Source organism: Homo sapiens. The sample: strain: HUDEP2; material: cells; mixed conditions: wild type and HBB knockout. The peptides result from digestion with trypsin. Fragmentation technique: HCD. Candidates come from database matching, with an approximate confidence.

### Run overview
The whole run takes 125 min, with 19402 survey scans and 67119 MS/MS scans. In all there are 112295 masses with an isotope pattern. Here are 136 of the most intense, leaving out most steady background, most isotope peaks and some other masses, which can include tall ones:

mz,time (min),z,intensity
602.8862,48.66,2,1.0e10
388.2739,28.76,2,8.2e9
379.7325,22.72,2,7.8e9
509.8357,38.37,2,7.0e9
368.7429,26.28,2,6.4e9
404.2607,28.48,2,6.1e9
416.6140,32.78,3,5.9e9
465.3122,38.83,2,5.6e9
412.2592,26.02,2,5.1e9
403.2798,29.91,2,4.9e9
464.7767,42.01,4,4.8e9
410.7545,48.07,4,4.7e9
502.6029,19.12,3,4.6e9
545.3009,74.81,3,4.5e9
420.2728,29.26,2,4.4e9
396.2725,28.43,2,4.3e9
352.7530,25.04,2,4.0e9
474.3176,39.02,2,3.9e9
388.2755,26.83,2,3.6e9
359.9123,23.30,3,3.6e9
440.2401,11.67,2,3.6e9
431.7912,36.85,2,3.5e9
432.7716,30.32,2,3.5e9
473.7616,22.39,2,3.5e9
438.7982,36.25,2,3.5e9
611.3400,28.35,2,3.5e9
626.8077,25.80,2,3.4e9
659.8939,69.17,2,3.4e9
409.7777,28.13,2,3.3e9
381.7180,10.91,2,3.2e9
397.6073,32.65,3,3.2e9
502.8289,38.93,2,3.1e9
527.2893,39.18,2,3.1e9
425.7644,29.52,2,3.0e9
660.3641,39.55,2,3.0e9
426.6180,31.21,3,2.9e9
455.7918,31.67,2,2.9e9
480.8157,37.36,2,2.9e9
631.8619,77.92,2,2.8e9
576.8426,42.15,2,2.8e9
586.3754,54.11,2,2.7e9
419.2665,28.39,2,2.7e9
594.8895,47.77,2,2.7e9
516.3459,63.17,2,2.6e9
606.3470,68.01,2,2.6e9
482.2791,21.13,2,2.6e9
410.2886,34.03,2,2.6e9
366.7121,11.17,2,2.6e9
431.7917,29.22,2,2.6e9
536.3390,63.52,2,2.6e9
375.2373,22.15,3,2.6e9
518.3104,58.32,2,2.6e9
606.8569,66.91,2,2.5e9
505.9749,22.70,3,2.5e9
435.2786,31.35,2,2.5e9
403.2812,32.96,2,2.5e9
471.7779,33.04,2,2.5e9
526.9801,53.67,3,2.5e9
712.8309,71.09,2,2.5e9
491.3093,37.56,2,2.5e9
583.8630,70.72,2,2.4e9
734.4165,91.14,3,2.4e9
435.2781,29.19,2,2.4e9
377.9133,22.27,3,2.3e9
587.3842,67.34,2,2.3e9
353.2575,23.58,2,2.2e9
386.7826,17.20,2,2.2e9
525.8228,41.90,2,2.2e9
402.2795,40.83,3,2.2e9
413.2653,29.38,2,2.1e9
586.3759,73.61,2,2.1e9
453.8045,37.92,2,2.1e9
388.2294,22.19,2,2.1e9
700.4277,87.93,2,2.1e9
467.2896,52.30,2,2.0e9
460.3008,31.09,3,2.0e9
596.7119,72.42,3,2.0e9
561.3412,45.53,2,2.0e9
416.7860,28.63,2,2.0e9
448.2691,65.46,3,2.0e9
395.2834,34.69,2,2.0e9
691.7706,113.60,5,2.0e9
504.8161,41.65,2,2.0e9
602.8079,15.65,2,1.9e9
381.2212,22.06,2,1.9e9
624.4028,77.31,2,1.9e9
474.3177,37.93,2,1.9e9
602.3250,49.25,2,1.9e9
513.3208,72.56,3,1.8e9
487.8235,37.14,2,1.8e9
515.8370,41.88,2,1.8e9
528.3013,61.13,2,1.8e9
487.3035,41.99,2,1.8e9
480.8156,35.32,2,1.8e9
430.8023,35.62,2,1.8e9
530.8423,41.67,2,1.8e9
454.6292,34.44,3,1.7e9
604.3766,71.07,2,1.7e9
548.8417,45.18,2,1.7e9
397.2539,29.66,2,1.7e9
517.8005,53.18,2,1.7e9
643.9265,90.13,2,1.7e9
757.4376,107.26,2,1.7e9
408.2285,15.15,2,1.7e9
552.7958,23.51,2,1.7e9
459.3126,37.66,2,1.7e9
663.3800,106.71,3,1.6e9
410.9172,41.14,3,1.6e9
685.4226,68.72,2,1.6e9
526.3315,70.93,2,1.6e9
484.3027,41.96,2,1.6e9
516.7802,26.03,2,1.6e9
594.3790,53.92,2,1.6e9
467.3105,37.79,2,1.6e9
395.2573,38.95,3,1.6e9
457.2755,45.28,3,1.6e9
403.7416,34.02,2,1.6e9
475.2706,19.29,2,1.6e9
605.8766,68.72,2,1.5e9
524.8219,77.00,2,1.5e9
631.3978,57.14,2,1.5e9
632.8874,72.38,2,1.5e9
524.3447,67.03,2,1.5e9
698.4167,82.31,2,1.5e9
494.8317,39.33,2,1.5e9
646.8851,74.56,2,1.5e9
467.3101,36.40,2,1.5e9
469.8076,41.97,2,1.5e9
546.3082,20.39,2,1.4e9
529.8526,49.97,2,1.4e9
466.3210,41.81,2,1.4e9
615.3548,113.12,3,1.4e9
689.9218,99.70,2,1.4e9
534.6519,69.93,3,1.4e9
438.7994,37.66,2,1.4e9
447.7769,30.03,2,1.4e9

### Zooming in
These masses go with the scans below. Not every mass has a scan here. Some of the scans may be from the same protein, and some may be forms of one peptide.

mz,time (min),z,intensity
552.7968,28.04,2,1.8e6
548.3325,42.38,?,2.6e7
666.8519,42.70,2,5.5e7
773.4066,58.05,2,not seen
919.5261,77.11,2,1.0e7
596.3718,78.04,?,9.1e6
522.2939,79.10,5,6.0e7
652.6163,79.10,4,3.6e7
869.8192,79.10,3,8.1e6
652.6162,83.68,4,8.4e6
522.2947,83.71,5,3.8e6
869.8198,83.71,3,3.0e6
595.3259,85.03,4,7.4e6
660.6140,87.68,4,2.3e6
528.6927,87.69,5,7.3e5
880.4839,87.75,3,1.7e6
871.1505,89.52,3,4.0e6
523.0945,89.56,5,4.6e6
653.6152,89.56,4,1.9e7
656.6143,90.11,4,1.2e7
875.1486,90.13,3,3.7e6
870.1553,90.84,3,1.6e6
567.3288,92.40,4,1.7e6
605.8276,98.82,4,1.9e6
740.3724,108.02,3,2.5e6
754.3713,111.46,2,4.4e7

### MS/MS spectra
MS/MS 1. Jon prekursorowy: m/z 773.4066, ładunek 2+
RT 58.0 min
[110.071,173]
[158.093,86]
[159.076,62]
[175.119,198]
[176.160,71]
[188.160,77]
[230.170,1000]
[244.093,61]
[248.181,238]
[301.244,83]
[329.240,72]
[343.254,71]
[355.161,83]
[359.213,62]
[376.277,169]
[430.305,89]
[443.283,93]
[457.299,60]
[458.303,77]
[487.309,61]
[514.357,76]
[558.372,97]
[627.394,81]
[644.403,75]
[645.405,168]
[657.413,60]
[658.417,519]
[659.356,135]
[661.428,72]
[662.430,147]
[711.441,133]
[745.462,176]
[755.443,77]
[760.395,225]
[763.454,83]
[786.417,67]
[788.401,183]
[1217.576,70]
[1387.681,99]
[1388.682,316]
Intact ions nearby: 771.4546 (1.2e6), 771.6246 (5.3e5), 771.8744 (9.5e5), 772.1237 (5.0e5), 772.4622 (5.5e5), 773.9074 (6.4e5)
Peak assignments:
175.12	y1 +R
760.40	y8
1217.58	y12
329.24	b1 +[+229.1629]-V
443.28	b2 +N
786.42	b5 +VED
158.09	y1-NH3
301.24	a1
514.36	a3
230.17	cleaved tag
First choice: [+229.1629]-VNVEDAGGETLGR
Posterior probability: 0.90

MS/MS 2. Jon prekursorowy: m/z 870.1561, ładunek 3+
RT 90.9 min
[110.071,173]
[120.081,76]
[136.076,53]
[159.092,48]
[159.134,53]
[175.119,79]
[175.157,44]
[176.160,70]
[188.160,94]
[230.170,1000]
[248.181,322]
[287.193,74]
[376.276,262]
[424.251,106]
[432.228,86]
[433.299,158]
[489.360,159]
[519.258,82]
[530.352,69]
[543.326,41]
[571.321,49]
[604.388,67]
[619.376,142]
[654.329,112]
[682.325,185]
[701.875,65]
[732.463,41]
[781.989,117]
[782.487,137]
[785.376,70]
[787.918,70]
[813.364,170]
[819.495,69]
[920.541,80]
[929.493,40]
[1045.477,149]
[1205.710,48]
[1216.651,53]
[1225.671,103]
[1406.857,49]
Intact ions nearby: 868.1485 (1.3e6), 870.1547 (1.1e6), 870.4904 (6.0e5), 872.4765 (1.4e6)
Peak assignments:
376.28	y1 +K[+229.1629]
433.30	y2 +G
619.38	y3 +W
732.46	y4 +L
819.50	y5 +S
920.54	y6 +T
1205.71	y9 +ATI
781.99	y10 2+ +K[+229.1629]
287.19	b1 +[+229.1629]-G
424.25	b2 +H
571.32	b3 +F
1045.48	b7
701.88	b8 2+ +K[+229.1629]
787.92	b10 2+ +AT
929.49	b13-H2O 2+
543.33	a3
530.35	internal K[+229.1629]AT
110.07	Imm-H
120.08	Imm-F
159.09	Imm-W
230.17	cleaved tag
782.49	y10 2+ 13C
First choice: [+229.1629]-GHFTEEDK[+229.1629]ATITSLWGK[+229.1629] as its M+1 isotope
Posterior probability: 0.99

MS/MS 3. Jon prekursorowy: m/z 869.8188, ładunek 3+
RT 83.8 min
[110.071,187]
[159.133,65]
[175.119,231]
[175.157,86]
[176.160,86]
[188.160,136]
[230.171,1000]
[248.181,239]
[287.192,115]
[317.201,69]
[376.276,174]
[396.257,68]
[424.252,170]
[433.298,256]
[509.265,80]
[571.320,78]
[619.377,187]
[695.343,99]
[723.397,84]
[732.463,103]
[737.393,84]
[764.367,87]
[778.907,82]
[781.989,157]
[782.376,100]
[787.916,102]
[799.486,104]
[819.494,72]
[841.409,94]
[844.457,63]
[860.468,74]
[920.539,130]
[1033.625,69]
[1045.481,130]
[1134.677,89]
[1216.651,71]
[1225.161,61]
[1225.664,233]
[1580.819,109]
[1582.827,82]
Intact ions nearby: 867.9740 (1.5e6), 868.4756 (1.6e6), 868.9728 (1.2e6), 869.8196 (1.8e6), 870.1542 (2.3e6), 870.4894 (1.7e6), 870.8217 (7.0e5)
Peak assignments:
376.28	y1 +K[+229.1629]
433.30	y2 +G
619.38	y3 +W
732.46	y4 +L
819.49	y5 +S
920.54	y6 +T
1033.63	y7 +I
1134.68	y8 +T
781.99	y10 2+ +K[+229.1629]A
287.19	b1 +[+229.1629]-G
424.25	b2 +H
571.32	b3 +F
1045.48	b7
737.39	b9 2+ +K[+229.1629]A
787.92	b10 2+ +T
844.46	b11 2+ +I
778.91	b10-H2O 2+
396.26	a2
110.07	Imm-H
230.17	cleaved tag
First choice: [+229.1629]-GHFTEEDK[+229.1629]ATITSLWGK[+229.1629]
Posterior probability: 0.99

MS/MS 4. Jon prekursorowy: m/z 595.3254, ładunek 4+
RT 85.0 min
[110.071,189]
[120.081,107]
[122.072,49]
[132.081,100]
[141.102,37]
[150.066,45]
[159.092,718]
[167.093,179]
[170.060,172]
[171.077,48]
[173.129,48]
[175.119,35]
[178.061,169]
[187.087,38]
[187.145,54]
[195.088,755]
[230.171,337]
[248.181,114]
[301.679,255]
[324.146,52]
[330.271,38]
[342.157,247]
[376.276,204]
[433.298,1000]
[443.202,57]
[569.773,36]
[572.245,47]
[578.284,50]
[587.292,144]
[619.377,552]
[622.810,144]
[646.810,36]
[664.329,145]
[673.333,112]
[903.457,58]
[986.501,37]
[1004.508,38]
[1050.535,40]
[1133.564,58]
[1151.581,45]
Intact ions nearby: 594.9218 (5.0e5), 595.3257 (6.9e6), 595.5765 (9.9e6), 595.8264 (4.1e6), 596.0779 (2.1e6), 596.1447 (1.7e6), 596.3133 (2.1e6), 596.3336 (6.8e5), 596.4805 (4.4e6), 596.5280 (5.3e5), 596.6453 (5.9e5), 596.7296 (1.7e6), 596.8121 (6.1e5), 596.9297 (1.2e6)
Compared with scan 3, the neutral mass is about 229.16 Da lighter. Shared peaks include scan 3's y1, y2 and y3. Moved by the same mass, divided by the ion's charge: that scan's b2 to 195.09, b3 to 342.16, b9 2+ to 622.81, b10 2+ to 673.33.
Peak assignments:
376.28	y1 +K[+229.1629]
433.30	y2 +G
619.38	y3 +W
195.09	b2 +GH
342.16	b3 +F
443.20	b4 +T
572.25	b5 +E
587.29	b8 2+ +EDK[+229.1629]
622.81	b9 2+ +A
673.33	b10 2+ +T
301.68	y3-NH3 2+
324.15	b3-H2O
578.28	b8-H2O 2+
664.33	b10-H2O 2+
167.09	a2
110.07	Imm-H
120.08	Imm-F
159.09	Imm-W
230.17	cleaved tag
First choice: GHFTEEDK[+229.1629]ATITSLWGK[+229.1629]
Posterior probability: 0.99

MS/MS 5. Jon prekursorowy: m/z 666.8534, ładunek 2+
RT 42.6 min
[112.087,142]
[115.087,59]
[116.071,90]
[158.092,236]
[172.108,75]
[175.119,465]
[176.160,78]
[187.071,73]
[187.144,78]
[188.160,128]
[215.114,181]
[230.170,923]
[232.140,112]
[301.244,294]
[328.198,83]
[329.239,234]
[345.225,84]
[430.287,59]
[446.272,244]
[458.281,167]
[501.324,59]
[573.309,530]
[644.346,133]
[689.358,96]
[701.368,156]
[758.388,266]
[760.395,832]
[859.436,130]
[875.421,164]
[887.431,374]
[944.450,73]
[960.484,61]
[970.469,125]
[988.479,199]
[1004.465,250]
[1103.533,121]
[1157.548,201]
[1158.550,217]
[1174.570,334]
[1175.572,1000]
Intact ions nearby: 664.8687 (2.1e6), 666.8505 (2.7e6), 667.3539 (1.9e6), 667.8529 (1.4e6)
Compared with scan 1, the neutral mass is about 213.11 Da lighter. Recurring here: that scan's b1, y1 and y8. Moved by the same mass: scan 1's b5 to 573.31 (b3 here), y12 to 1004.47 (y10 here).
Peak assignments:
175.12	y1 +R
232.14	y2 +G
345.23	y3 +L
446.27	y4 +T
689.36	y7 +GGE
760.40	y8 +A
875.42	y9 +D
1004.47	y10 +E
329.24	b1 +[+229.1629]-V
458.28	b2 +E
573.31	b3 +D
644.35	b4 +A
701.37	b5 +G
758.39	b6 +G
887.43	b7 +E
988.48	b8 +T
158.09	y1-NH3
215.11	y2-NH3
328.20	y3-NH3
970.47	b8-H2O
301.24	a1
430.29	a2
859.44	a7
960.48	a8
187.07	internal DA
112.09	Imm-R-NH3
230.17	cleaved tag
First choice: [+229.1629]-VEDAGGETLGR
Posterior probability: 0.99

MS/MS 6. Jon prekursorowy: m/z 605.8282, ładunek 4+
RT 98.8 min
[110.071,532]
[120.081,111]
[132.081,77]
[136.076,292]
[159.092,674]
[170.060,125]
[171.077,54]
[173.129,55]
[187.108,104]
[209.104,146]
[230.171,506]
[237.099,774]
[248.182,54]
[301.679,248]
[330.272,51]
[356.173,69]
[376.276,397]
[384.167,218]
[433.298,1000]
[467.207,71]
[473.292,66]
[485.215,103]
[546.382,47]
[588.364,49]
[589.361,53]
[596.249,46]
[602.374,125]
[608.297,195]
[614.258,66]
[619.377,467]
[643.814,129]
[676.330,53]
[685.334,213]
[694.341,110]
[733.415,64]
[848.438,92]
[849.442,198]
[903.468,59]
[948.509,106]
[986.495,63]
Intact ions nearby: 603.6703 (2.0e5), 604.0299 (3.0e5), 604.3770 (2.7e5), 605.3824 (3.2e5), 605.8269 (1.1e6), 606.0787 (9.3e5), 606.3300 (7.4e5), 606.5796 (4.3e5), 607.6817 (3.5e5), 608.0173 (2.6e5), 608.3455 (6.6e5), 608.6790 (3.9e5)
Against scan 4, the neutral mass is about 42.01 Da heavier. The peaks in common include scan 4's y1, y2 and y3. Shifted by that mass, divided by the ion's charge: scan 4's b2 to 237.10, b3 to 384.17, b4 to 485.22, b5 to 614.26, b8 2+ to 608.30.
Peak assignments:
376.28	y1 +K[+229.1629]
433.30	y2 +G
619.38	y3 +W
237.10	b2 +[+42.0106]-GH
384.17	b3 +F
485.22	b4 +T
614.26	b5 +E
608.30	b8 2+ +EDK[+229.1629]
643.81	b9 2+ +A
694.34	b10 2+ +T
301.68	y3-NH3 2+
467.21	b4-H2O
596.25	b5-H2O
685.33	b10-H2O 2+
209.10	a2
356.17	a3
473.29	internal DK[+229.1629]
110.07	Imm-H
120.08	Imm-F
159.09	Imm-W
230.17	cleaved tag
First choice: [+42.0106]-GHFTEEDK[+229.1629]ATITSLWGK[+229.1629]
Posterior probability: 0.99

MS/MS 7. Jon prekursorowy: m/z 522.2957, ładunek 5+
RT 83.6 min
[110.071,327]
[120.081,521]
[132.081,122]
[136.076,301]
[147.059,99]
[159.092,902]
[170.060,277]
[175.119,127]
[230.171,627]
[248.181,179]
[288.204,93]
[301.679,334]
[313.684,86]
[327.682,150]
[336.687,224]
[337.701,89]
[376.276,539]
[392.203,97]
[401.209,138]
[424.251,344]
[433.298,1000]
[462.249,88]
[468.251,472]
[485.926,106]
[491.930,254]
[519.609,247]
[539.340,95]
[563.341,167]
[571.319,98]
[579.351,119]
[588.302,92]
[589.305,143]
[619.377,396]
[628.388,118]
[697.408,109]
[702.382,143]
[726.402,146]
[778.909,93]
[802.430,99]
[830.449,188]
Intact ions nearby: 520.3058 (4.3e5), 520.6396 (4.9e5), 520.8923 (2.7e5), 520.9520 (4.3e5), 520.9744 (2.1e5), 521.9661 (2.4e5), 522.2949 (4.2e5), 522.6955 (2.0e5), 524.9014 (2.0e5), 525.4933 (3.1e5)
Same neutral mass as scan 3, at another charge and at about the same time. Recurring here: that scan's b2, b3, y1, y2 and y3.
Peak assignments:
376.28	y1 +K[+229.1629]
433.30	y2 +G
619.38	y3 +W
424.25	b2 +[+229.1629]-GH
571.32	b3 +F
336.69	b4 2+ +T
401.21	b5 2+ +E
468.25	b8 3+ +EDK[+229.1629]
491.93	b9 3+ +A
301.68	y3-NH3 2+
327.68	b4-H2O 2+
392.20	b5-H2O 2+
778.91	b10-H2O 2+
110.07	Imm-H
120.08	Imm-F
159.09	Imm-W
230.17	cleaved tag
First choice: [+229.1629]-GHFTEEDK[+229.1629]ATITSLWGK[+229.1629]
Posterior probability: 0.99

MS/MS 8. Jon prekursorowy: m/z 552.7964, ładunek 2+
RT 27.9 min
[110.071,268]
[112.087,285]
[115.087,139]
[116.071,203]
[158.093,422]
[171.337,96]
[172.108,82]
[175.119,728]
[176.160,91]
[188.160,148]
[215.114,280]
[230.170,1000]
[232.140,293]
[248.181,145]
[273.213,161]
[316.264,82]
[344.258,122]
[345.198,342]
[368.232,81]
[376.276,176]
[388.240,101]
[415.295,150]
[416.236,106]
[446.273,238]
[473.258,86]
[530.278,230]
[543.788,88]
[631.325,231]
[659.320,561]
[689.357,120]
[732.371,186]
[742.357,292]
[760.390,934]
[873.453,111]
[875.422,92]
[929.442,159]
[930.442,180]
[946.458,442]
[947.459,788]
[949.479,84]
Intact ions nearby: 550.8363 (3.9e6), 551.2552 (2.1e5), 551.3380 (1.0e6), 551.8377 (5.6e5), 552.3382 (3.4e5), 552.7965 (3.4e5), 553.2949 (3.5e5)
Against scan 5, this peptide measures about 228.11 Da lighter. The peaks in common include that scan's y1, y2, y4, y7 and y8. Shifted by that mass: that scan's b3 to 345.20 (b1 here), b4 to 416.24 (b2 here), b5 to 473.26 (b3 here), b6 to 530.28 (b4 here), b7 to 659.32 (b5 here).
Peak assignments:
175.12	y1 +R
232.14	y2 +G
446.27	y4 +TL
689.36	y7 +GGE
760.39	y8 +A
345.20	b1 +[+229.1629]-D
416.24	b2 +A
473.26	b3 +G
530.28	b4 +G
659.32	b5 +E
873.45	b7 +TL
158.09	y1-NH3
215.11	y2-NH3
742.36	b6-H2O
388.24	a2
631.33	a5
543.79	p-H2O 2+
112.09	Imm-R-NH3
230.17	cleaved tag
First choice: [+229.1629]-DAGGETLGR
Posterior probability: 0.99

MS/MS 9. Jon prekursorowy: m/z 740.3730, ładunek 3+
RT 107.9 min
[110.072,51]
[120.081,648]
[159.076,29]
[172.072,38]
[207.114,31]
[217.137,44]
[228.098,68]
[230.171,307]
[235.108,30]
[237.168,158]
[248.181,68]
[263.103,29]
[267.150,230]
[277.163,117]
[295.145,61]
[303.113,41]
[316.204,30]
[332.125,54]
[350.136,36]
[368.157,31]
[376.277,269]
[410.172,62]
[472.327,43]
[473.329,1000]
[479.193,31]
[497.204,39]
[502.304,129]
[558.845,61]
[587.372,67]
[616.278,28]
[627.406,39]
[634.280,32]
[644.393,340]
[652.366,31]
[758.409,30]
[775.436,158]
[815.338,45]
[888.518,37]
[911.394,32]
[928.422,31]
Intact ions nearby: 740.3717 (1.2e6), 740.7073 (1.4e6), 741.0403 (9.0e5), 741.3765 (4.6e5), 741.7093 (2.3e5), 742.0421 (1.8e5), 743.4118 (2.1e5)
Peak assignments:
376.28	y1 +K[+229.1629]
473.33	y2 +P
237.17	y2 2+
587.37	y3 +N
644.39	y4 +G
775.44	y5 +M
888.52	y6 +I
295.15	b2 +FF
410.17	b3 +D
497.20	b4 +S
815.34	b7 +FGN
928.42	b8 +L
758.41	y5-NH3
479.19	b4-H2O
911.39	b8-NH3
267.15	a2
159.08	internal SA
172.07	internal GN
207.11	internal SF-CO
235.11	internal SF
263.10	internal FD
303.11	internal MGN
332.13	internal FDS-H2O
350.14	internal FDS
120.08	Imm-F
230.17	cleaved tag
First choice: FFDSFGNLSSASAIMGNPK[+229.1629]
Posterior probability: 0.99

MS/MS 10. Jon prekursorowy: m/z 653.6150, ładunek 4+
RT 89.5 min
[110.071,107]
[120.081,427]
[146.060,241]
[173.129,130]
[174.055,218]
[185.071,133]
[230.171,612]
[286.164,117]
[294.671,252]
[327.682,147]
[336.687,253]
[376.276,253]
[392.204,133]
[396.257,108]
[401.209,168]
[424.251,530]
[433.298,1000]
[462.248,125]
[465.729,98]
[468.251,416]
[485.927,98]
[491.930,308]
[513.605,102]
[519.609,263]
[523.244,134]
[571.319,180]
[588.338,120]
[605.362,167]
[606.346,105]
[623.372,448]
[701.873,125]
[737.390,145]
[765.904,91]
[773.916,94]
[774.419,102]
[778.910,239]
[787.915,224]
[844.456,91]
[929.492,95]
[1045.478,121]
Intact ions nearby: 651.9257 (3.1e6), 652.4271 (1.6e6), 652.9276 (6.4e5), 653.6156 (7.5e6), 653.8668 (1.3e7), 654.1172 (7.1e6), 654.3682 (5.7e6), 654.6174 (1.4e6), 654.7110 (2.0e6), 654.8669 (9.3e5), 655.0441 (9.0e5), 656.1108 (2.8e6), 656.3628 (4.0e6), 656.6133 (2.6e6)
Against scan 7, this peptide measures about 3.99 Da heavier. Recurring here: that scan's b2, b3, b4 2+, b5 2+, b8 3+, b9 3+, y1 and y2. Moved by the same mass: scan 7's y3 to 623.37.
Peak assignments:
376.28	y1 +K[+229.1629]
433.30	y2 +G
623.37	y3 +W[+3.9949]
605.36	y9 2+
424.25	b2 +[+229.1629]-GH
571.32	b3 +F
286.16	b3 2+
336.69	b4 2+ +T
401.21	b5 2+ +E
465.73	b6 2+ +E
1045.48	b7 +D
523.24	b7 2+
701.87	b8 2+ +K[+229.1629]
468.25	b8 3+
737.39	b9 2+ +A
491.93	b9 3+
787.92	b10 2+ +T
844.46	b11 2+ +I
606.35	y3-NH3
327.68	b4-H2O 2+
392.20	b5-H2O 2+
778.91	b10-H2O 2+
929.49	b13-H2O 2+
396.26	a2
110.07	Imm-H
120.08	Imm-F
230.17	cleaved tag
First choice: [+229.1629]-GHFTEEDK[+229.1629]ATITSLW[+3.9949]GK[+229.1629]
Posterior probability: 0.90

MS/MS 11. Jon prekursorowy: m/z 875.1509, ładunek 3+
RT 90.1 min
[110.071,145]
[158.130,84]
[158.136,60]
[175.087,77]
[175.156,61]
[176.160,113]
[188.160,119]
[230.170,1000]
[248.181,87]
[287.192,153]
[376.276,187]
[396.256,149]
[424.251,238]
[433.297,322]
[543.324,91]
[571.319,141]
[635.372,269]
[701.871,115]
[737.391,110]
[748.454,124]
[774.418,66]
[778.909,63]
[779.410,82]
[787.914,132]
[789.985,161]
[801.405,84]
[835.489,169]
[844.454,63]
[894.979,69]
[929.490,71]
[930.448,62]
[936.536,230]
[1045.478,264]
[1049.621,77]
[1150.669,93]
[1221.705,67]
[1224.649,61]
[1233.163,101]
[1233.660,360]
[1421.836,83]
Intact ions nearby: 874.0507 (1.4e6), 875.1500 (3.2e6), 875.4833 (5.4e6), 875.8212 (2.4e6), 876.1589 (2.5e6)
Against scan 7, this peptide measures about 15.99 Da heavier. The peaks in common include scan 7's b2, b3, y1 and y2. Moved by the same mass: that scan's y3 to 635.37.
Peak assignments:
376.28	y1 +K[+229.1629]
433.30	y2 +G
635.37	y3 +W[+15.9949]
748.45	y4 +L
835.49	y5 +S
936.54	y6 +T
1049.62	y7 +I
1150.67	y8 +T
1221.71	y9 +A
789.99	y10 2+ +K[+229.1629]
287.19	b1 +[+229.1629]-G
424.25	b2 +H
571.32	b3 +F
801.41	b5 +TE
930.45	b6 +E
1045.48	b7 +D
701.87	b8 2+ +K[+229.1629]
737.39	b9 2+ +A
787.91	b10 2+ +T
844.45	b11 2+ +I
894.98	b12 2+ +T
778.91	b10-H2O 2+
929.49	b13-H2O 2+
396.26	a2
543.32	a3
110.07	Imm-H
230.17	cleaved tag
779.41	b10-H2O 2+ 13C
First choice: [+229.1629]-GHFTEEDK[+229.1629]ATITSLW[+15.9949]GK[+229.1629]
Posterior probability: 0.90

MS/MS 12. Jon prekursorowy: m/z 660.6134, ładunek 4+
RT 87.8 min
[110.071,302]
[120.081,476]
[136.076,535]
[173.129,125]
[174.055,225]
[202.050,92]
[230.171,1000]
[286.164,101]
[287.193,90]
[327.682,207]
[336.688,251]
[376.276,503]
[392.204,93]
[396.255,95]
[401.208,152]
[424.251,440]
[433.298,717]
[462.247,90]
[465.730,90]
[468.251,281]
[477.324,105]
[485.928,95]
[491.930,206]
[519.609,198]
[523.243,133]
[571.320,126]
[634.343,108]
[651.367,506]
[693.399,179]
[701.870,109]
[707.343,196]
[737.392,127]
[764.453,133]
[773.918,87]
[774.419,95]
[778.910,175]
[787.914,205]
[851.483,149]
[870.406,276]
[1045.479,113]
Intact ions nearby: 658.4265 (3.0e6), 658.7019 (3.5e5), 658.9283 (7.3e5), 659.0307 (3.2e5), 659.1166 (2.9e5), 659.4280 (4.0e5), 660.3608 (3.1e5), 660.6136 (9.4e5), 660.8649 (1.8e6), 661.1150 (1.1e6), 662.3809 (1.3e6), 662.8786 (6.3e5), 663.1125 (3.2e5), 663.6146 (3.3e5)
Compared with scan 7, this peptide measures about 31.98 Da heavier. Recurring here: that scan's b2, b3, b4 2+, b5 2+, b8 3+, b9 3+, y1 and y2. Moved by the same mass: that scan's y3 to 651.37.
Peak assignments:
376.28	y1 +K[+229.1629]
433.30	y2 +G
651.37	y3 +W[+31.9898]
764.45	y4 +L
851.48	y5 +S
287.19	b1 +[+229.1629]-G
424.25	b2 +H
571.32	b3 +F
286.16	b3 2+
336.69	b4 2+ +T
401.21	b5 2+ +E
465.73	b6 2+ +E
1045.48	b7 +D
523.24	b7 2+
701.87	b8 2+ +K[+229.1629]
468.25	b8 3+
737.39	b9 2+ +A
491.93	b9 3+
787.91	b10 2+ +T
634.34	y3-NH3
327.68	b4-H2O 2+
392.20	b5-H2O 2+
778.91	b10-H2O 2+
396.26	a2
110.07	Imm-H
120.08	Imm-F
230.17	cleaved tag
First choice: [+229.1629]-GHFTEEDK[+229.1629]ATITSLW[+31.9898]GK[+229.1629]
Posterior probability: 0.90

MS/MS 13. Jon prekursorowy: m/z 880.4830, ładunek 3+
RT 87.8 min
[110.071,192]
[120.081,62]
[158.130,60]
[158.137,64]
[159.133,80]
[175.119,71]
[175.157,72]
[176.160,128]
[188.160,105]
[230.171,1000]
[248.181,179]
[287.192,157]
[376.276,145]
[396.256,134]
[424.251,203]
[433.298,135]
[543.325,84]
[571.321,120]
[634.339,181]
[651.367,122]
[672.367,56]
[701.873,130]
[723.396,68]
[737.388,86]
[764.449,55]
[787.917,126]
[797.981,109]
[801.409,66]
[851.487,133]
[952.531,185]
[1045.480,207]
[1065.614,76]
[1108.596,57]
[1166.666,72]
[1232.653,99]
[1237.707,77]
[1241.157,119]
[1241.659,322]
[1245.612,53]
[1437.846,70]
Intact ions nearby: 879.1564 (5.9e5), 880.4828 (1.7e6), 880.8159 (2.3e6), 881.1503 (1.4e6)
The same neutral mass as scan 12, in a different charge state and at about the same time. Shared peaks include that scan's b8 2+, b9 2+, b10 2+, y1, y2, y3, y4 and y5.
Peak assignments:
376.28	y1 +K[+229.1629]
433.30	y2 +G
651.37	y3 +W[+31.9898]
764.45	y4 +L
851.49	y5 +S
952.53	y6 +T
1065.61	y7 +I
1166.67	y8 +T
1237.71	y9 +A
797.98	y10 2+ +K[+229.1629]
1108.60	y15 2+
287.19	b1 +[+229.1629]-G
424.25	b2 +H
571.32	b3 +F
672.37	b4 +T
801.41	b5 +E
1045.48	b7 +ED
701.87	b8 2+ +K[+229.1629]
737.39	b9 2+ +A
787.92	b10 2+ +T
634.34	y3-NH3
396.26	a2
543.33	a3
110.07	Imm-H
120.08	Imm-F
230.17	cleaved tag
First choice: [+229.1629]-GHFTEEDK[+229.1629]ATITSLW[+31.9898]GK[+229.1629]
Posterior probability: 0.90

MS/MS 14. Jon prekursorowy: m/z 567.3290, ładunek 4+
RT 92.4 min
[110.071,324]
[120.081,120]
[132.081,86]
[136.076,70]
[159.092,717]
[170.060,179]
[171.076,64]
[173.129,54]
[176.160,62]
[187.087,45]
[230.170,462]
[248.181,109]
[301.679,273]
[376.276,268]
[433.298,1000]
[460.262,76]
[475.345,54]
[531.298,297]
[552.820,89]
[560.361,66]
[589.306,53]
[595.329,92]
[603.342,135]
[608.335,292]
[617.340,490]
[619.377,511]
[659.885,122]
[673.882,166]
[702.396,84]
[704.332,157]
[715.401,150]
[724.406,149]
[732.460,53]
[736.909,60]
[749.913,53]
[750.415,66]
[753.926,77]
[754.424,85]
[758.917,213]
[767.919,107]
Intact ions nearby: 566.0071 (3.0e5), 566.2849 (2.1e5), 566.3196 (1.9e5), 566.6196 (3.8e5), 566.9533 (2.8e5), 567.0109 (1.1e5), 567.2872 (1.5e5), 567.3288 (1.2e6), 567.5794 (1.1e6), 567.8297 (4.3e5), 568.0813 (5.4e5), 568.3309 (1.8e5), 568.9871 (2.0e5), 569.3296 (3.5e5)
Compared with scan 4, this peptide measures about 111.99 Da lighter. Recurring here: scan 4's y1, y2 and y3. Moved by the same mass, divided by the ion's charge: scan 4's b5 to 460.26 (b2 here), b8 2+ to 531.30 (b5 2+ here), b10 2+ to 617.34 (b7 2+ here).
Peak assignments:
376.28	y1 +K[+229.1629]
433.30	y2 +G
619.38	y3 +W
732.46	y4 +L
460.26	b2 +[+229.1629]-TE
589.31	b3 +E
704.33	b4 +D
531.30	b5 2+ +K[+229.1629]
617.34	b7 2+ +AT
673.88	b8 2+ +I
724.41	b9 2+ +T
767.92	b10 2+ +S
301.68	y3-NH3 2+
608.34	b7-H2O 2+
715.40	b9-H2O 2+
758.92	b10-H2O 2+
159.09	Imm-W
230.17	cleaved tag
First choice: [+229.1629]-TEEDK[+229.1629]ATITSLWGK[+229.1629]
Posterior probability: 0.99

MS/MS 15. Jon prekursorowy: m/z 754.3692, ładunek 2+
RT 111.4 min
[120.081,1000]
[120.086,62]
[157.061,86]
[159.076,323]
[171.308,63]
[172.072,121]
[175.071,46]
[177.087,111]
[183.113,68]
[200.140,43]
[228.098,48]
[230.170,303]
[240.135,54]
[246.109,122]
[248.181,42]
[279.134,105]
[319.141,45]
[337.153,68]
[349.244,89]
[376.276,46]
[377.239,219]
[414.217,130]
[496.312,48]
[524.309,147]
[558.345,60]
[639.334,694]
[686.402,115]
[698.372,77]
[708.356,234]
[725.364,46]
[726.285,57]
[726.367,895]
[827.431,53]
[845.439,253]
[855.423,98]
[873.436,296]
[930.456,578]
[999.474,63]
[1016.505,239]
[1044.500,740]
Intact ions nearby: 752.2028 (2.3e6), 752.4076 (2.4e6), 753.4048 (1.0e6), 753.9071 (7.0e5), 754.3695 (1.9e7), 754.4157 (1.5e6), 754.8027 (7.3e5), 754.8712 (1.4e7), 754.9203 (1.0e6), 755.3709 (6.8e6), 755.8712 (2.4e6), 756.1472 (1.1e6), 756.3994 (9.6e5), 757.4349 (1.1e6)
Peak assignments:
177.09	y2 +AS
377.24	b1 +[+229.1629]-F
524.31	b2 +F
639.33	b3 +D
726.37	b4 +S
873.44	b5 +F
930.46	b6 +G
1044.50	b7 +N
159.08	y2-H2O
246.11	y3-H2O
708.36	b4-H2O
855.42	b5-H2O
349.24	a1
496.31	a2
698.37	a4
845.44	a5
1016.51	a7
157.06	internal SS-H2O
172.07	internal GN
175.07	internal SS
319.14	internal FGN
120.08	Imm-F
230.17	cleaved tag
First choice: [+229.1629]-FFDSFGNLSSAS
Posterior probability: 0.99

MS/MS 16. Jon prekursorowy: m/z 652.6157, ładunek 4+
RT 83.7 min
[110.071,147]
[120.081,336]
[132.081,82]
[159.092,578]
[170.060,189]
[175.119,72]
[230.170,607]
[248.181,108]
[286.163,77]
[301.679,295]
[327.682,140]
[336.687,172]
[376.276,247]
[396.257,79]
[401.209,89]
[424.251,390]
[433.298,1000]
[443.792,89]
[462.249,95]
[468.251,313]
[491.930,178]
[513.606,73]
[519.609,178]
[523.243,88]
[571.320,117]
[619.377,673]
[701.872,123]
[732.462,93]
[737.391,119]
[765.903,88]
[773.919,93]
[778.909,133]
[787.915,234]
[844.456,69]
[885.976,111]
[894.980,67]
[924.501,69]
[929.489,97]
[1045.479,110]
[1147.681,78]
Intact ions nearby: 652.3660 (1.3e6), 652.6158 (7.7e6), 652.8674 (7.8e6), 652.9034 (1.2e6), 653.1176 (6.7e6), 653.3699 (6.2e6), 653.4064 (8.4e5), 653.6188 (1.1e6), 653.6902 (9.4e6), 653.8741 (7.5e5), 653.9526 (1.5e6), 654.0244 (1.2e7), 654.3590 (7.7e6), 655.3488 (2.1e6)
The same neutral mass as scan 3, in a different charge state and at about the same time. Shared peaks include that scan's b7, b9 2+, b10 2+, b11 2+, y1, y2, y3 and y4.
Peak assignments:
376.28	y1 +K[+229.1629]
433.30	y2 +G
619.38	y3 +W
732.46	y4 +L
424.25	b2 +[+229.1629]-GH
571.32	b3 +F
286.16	b3 2+
336.69	b4 2+ +T
401.21	b5 2+ +E
1045.48	b7 +ED
523.24	b7 2+
701.87	b8 2+ +K[+229.1629]
468.25	b8 3+
737.39	b9 2+ +A
491.93	b9 3+
787.92	b10 2+ +T
844.46	b11 2+ +I
894.98	b12 2+ +T
301.68	y3-NH3 2+
327.68	b4-H2O 2+
778.91	b10-H2O 2+
885.98	b12-H2O 2+
929.49	b13-H2O 2+
396.26	a2
110.07	Imm-H
120.08	Imm-F
159.09	Imm-W
230.17	cleaved tag
First choice: [+229.1629]-GHFTEEDK[+229.1629]ATITSLWGK[+229.1629]
Posterior probability: 0.99

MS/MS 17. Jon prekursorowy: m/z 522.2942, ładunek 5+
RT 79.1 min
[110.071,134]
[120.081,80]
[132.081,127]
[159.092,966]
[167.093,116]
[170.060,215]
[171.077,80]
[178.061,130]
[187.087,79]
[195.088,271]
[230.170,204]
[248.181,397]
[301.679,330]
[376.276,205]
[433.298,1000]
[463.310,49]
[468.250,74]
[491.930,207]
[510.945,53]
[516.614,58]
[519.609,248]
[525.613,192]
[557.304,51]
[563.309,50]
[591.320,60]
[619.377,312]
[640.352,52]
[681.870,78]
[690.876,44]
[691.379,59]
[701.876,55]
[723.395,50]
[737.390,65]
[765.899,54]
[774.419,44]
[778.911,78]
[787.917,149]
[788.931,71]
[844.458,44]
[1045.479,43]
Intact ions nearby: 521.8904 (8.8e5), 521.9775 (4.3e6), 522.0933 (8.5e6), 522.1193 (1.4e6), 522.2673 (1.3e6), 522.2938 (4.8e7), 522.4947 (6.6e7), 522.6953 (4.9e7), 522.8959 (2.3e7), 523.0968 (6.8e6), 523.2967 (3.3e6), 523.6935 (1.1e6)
The same neutral mass as scan 3, at another charge, but 5 min earlier. Shared peaks include scan 3's b7, b9 2+, b10 2+, b11 2+, y1, y2 and y3.
Peak assignments:
376.28	y1 +K[+229.1629]
433.30	y2 +G
619.38	y3 +W
774.42	y16 3+
1045.48	b7
701.88	b8 2+ +K[+229.1629]
468.25	b8 3+
737.39	b9 2+ +A
491.93	b9 3+
787.92	b10 2+ +T
525.61	b10 3+
844.46	b11 2+ +I
563.31	b11 3+
301.68	y3-NH3 2+
778.91	b10-H2O 2+
110.07	Imm-H
120.08	Imm-F
159.09	Imm-W
230.17	cleaved tag
First choice: [+229.1629]-GHFTEEDK[+229.1629]ATITSLWGK[+229.1629]
Posterior probability: 0.99

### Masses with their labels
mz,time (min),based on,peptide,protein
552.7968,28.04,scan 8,[+229.1629]-DAGGETLGR,HBG2 (or a close relative)
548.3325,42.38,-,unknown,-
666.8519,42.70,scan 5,[+229.1629]-VEDAGGETLGR,HBG2 (or a close relative)
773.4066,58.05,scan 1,[+229.1629]-VNVEDAGGETLGR,HBG2 (or a close relative)
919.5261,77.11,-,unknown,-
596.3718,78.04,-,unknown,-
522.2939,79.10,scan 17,[+229.1629]-GHFTEEDK[+229.1629]ATITSLWGK[+229.1629],HBG2 (or a close relative)
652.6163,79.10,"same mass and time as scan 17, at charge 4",[+229.1629]-GHFTEEDK[+229.1629]ATITSLWGK[+229.1629],HBG2 (or a close relative)
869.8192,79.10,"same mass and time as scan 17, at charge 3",[+229.1629]-GHFTEEDK[+229.1629]ATITSLWGK[+229.1629],HBG2 (or a close relative)
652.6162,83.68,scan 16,[+229.1629]-GHFTEEDK[+229.1629]ATITSLWGK[+229.1629],HBG2 (or a close relative)
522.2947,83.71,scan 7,[+229.1629]-GHFTEEDK[+229.1629]ATITSLWGK[+229.1629],HBG2 (or a close relative)
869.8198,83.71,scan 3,[+229.1629]-GHFTEEDK[+229.1629]ATITSLWGK[+229.1629],HBG2 (or a close relative)
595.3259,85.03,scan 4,GHFTEEDK[+229.1629]ATITSLWGK[+229.1629],HBG2 (or a close relative)
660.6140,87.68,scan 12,[+229.1629]-GHFTEEDK[+229.1629]ATITSLW[+31.9898]GK[+229.1629],HBG2 (or a close relative)
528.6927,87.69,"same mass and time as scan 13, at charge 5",[+229.1629]-GHFTEEDK[+229.1629]ATITSLW[+31.9898]GK[+229.1629],HBG2 (or a close relative)
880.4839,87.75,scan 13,[+229.1629]-GHFTEEDK[+229.1629]ATITSLW[+31.9898]GK[+229.1629],HBG2 (or a close relative)
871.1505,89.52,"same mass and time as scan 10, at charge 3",[+229.1629]-GHFTEEDK[+229.1629]ATITSLW[+3.9949]GK[+229.1629],HBG2 (or a close relative)
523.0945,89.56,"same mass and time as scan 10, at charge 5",[+229.1629]-GHFTEEDK[+229.1629]ATITSLW[+3.9949]GK[+229.1629],HBG2 (or a close relative)
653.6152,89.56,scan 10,[+229.1629]-GHFTEEDK[+229.1629]ATITSLW[+3.9949]GK[+229.1629],HBG2 (or a close relative)
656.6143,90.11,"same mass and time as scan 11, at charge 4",[+229.1629]-GHFTEEDK[+229.1629]ATITSLW[+15.9949]GK[+229.1629],HBG2 (or a close relative)
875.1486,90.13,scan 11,[+229.1629]-GHFTEEDK[+229.1629]ATITSLW[+15.9949]GK[+229.1629],HBG2 (or a close relative)
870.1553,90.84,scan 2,[+229.1629]-GHFTEEDK[+229.1629]ATITSLWGK[+229.1629] as its M+1 isotope,HBG2 (or a close relative)
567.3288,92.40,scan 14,[+229.1629]-TEEDK[+229.1629]ATITSLWGK[+229.1629],HBG2 (or a close relative)
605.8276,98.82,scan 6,[+42.0106]-GHFTEEDK[+229.1629]ATITSLWGK[+229.1629],HBG2 (or a close relative)
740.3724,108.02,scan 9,FFDSFGNLSSASAIMGNPK[+229.1629],HBG2 (or a close relative)
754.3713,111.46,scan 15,[+229.1629]-FFDSFGNLSSAS,HBG2 (or a close relative)

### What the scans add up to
- Scans 1, 2, 3, 4, 5, 6, 7, 8, 9, 10, 11, 12, 13, 14, 15, 16 and 17: 7 peptides of Hemoglobin subunit gamma-2 (HBG2, P69892). These scans cover residues 2-31 and 42-60 of its 147 residues. Each could also come from a close relative.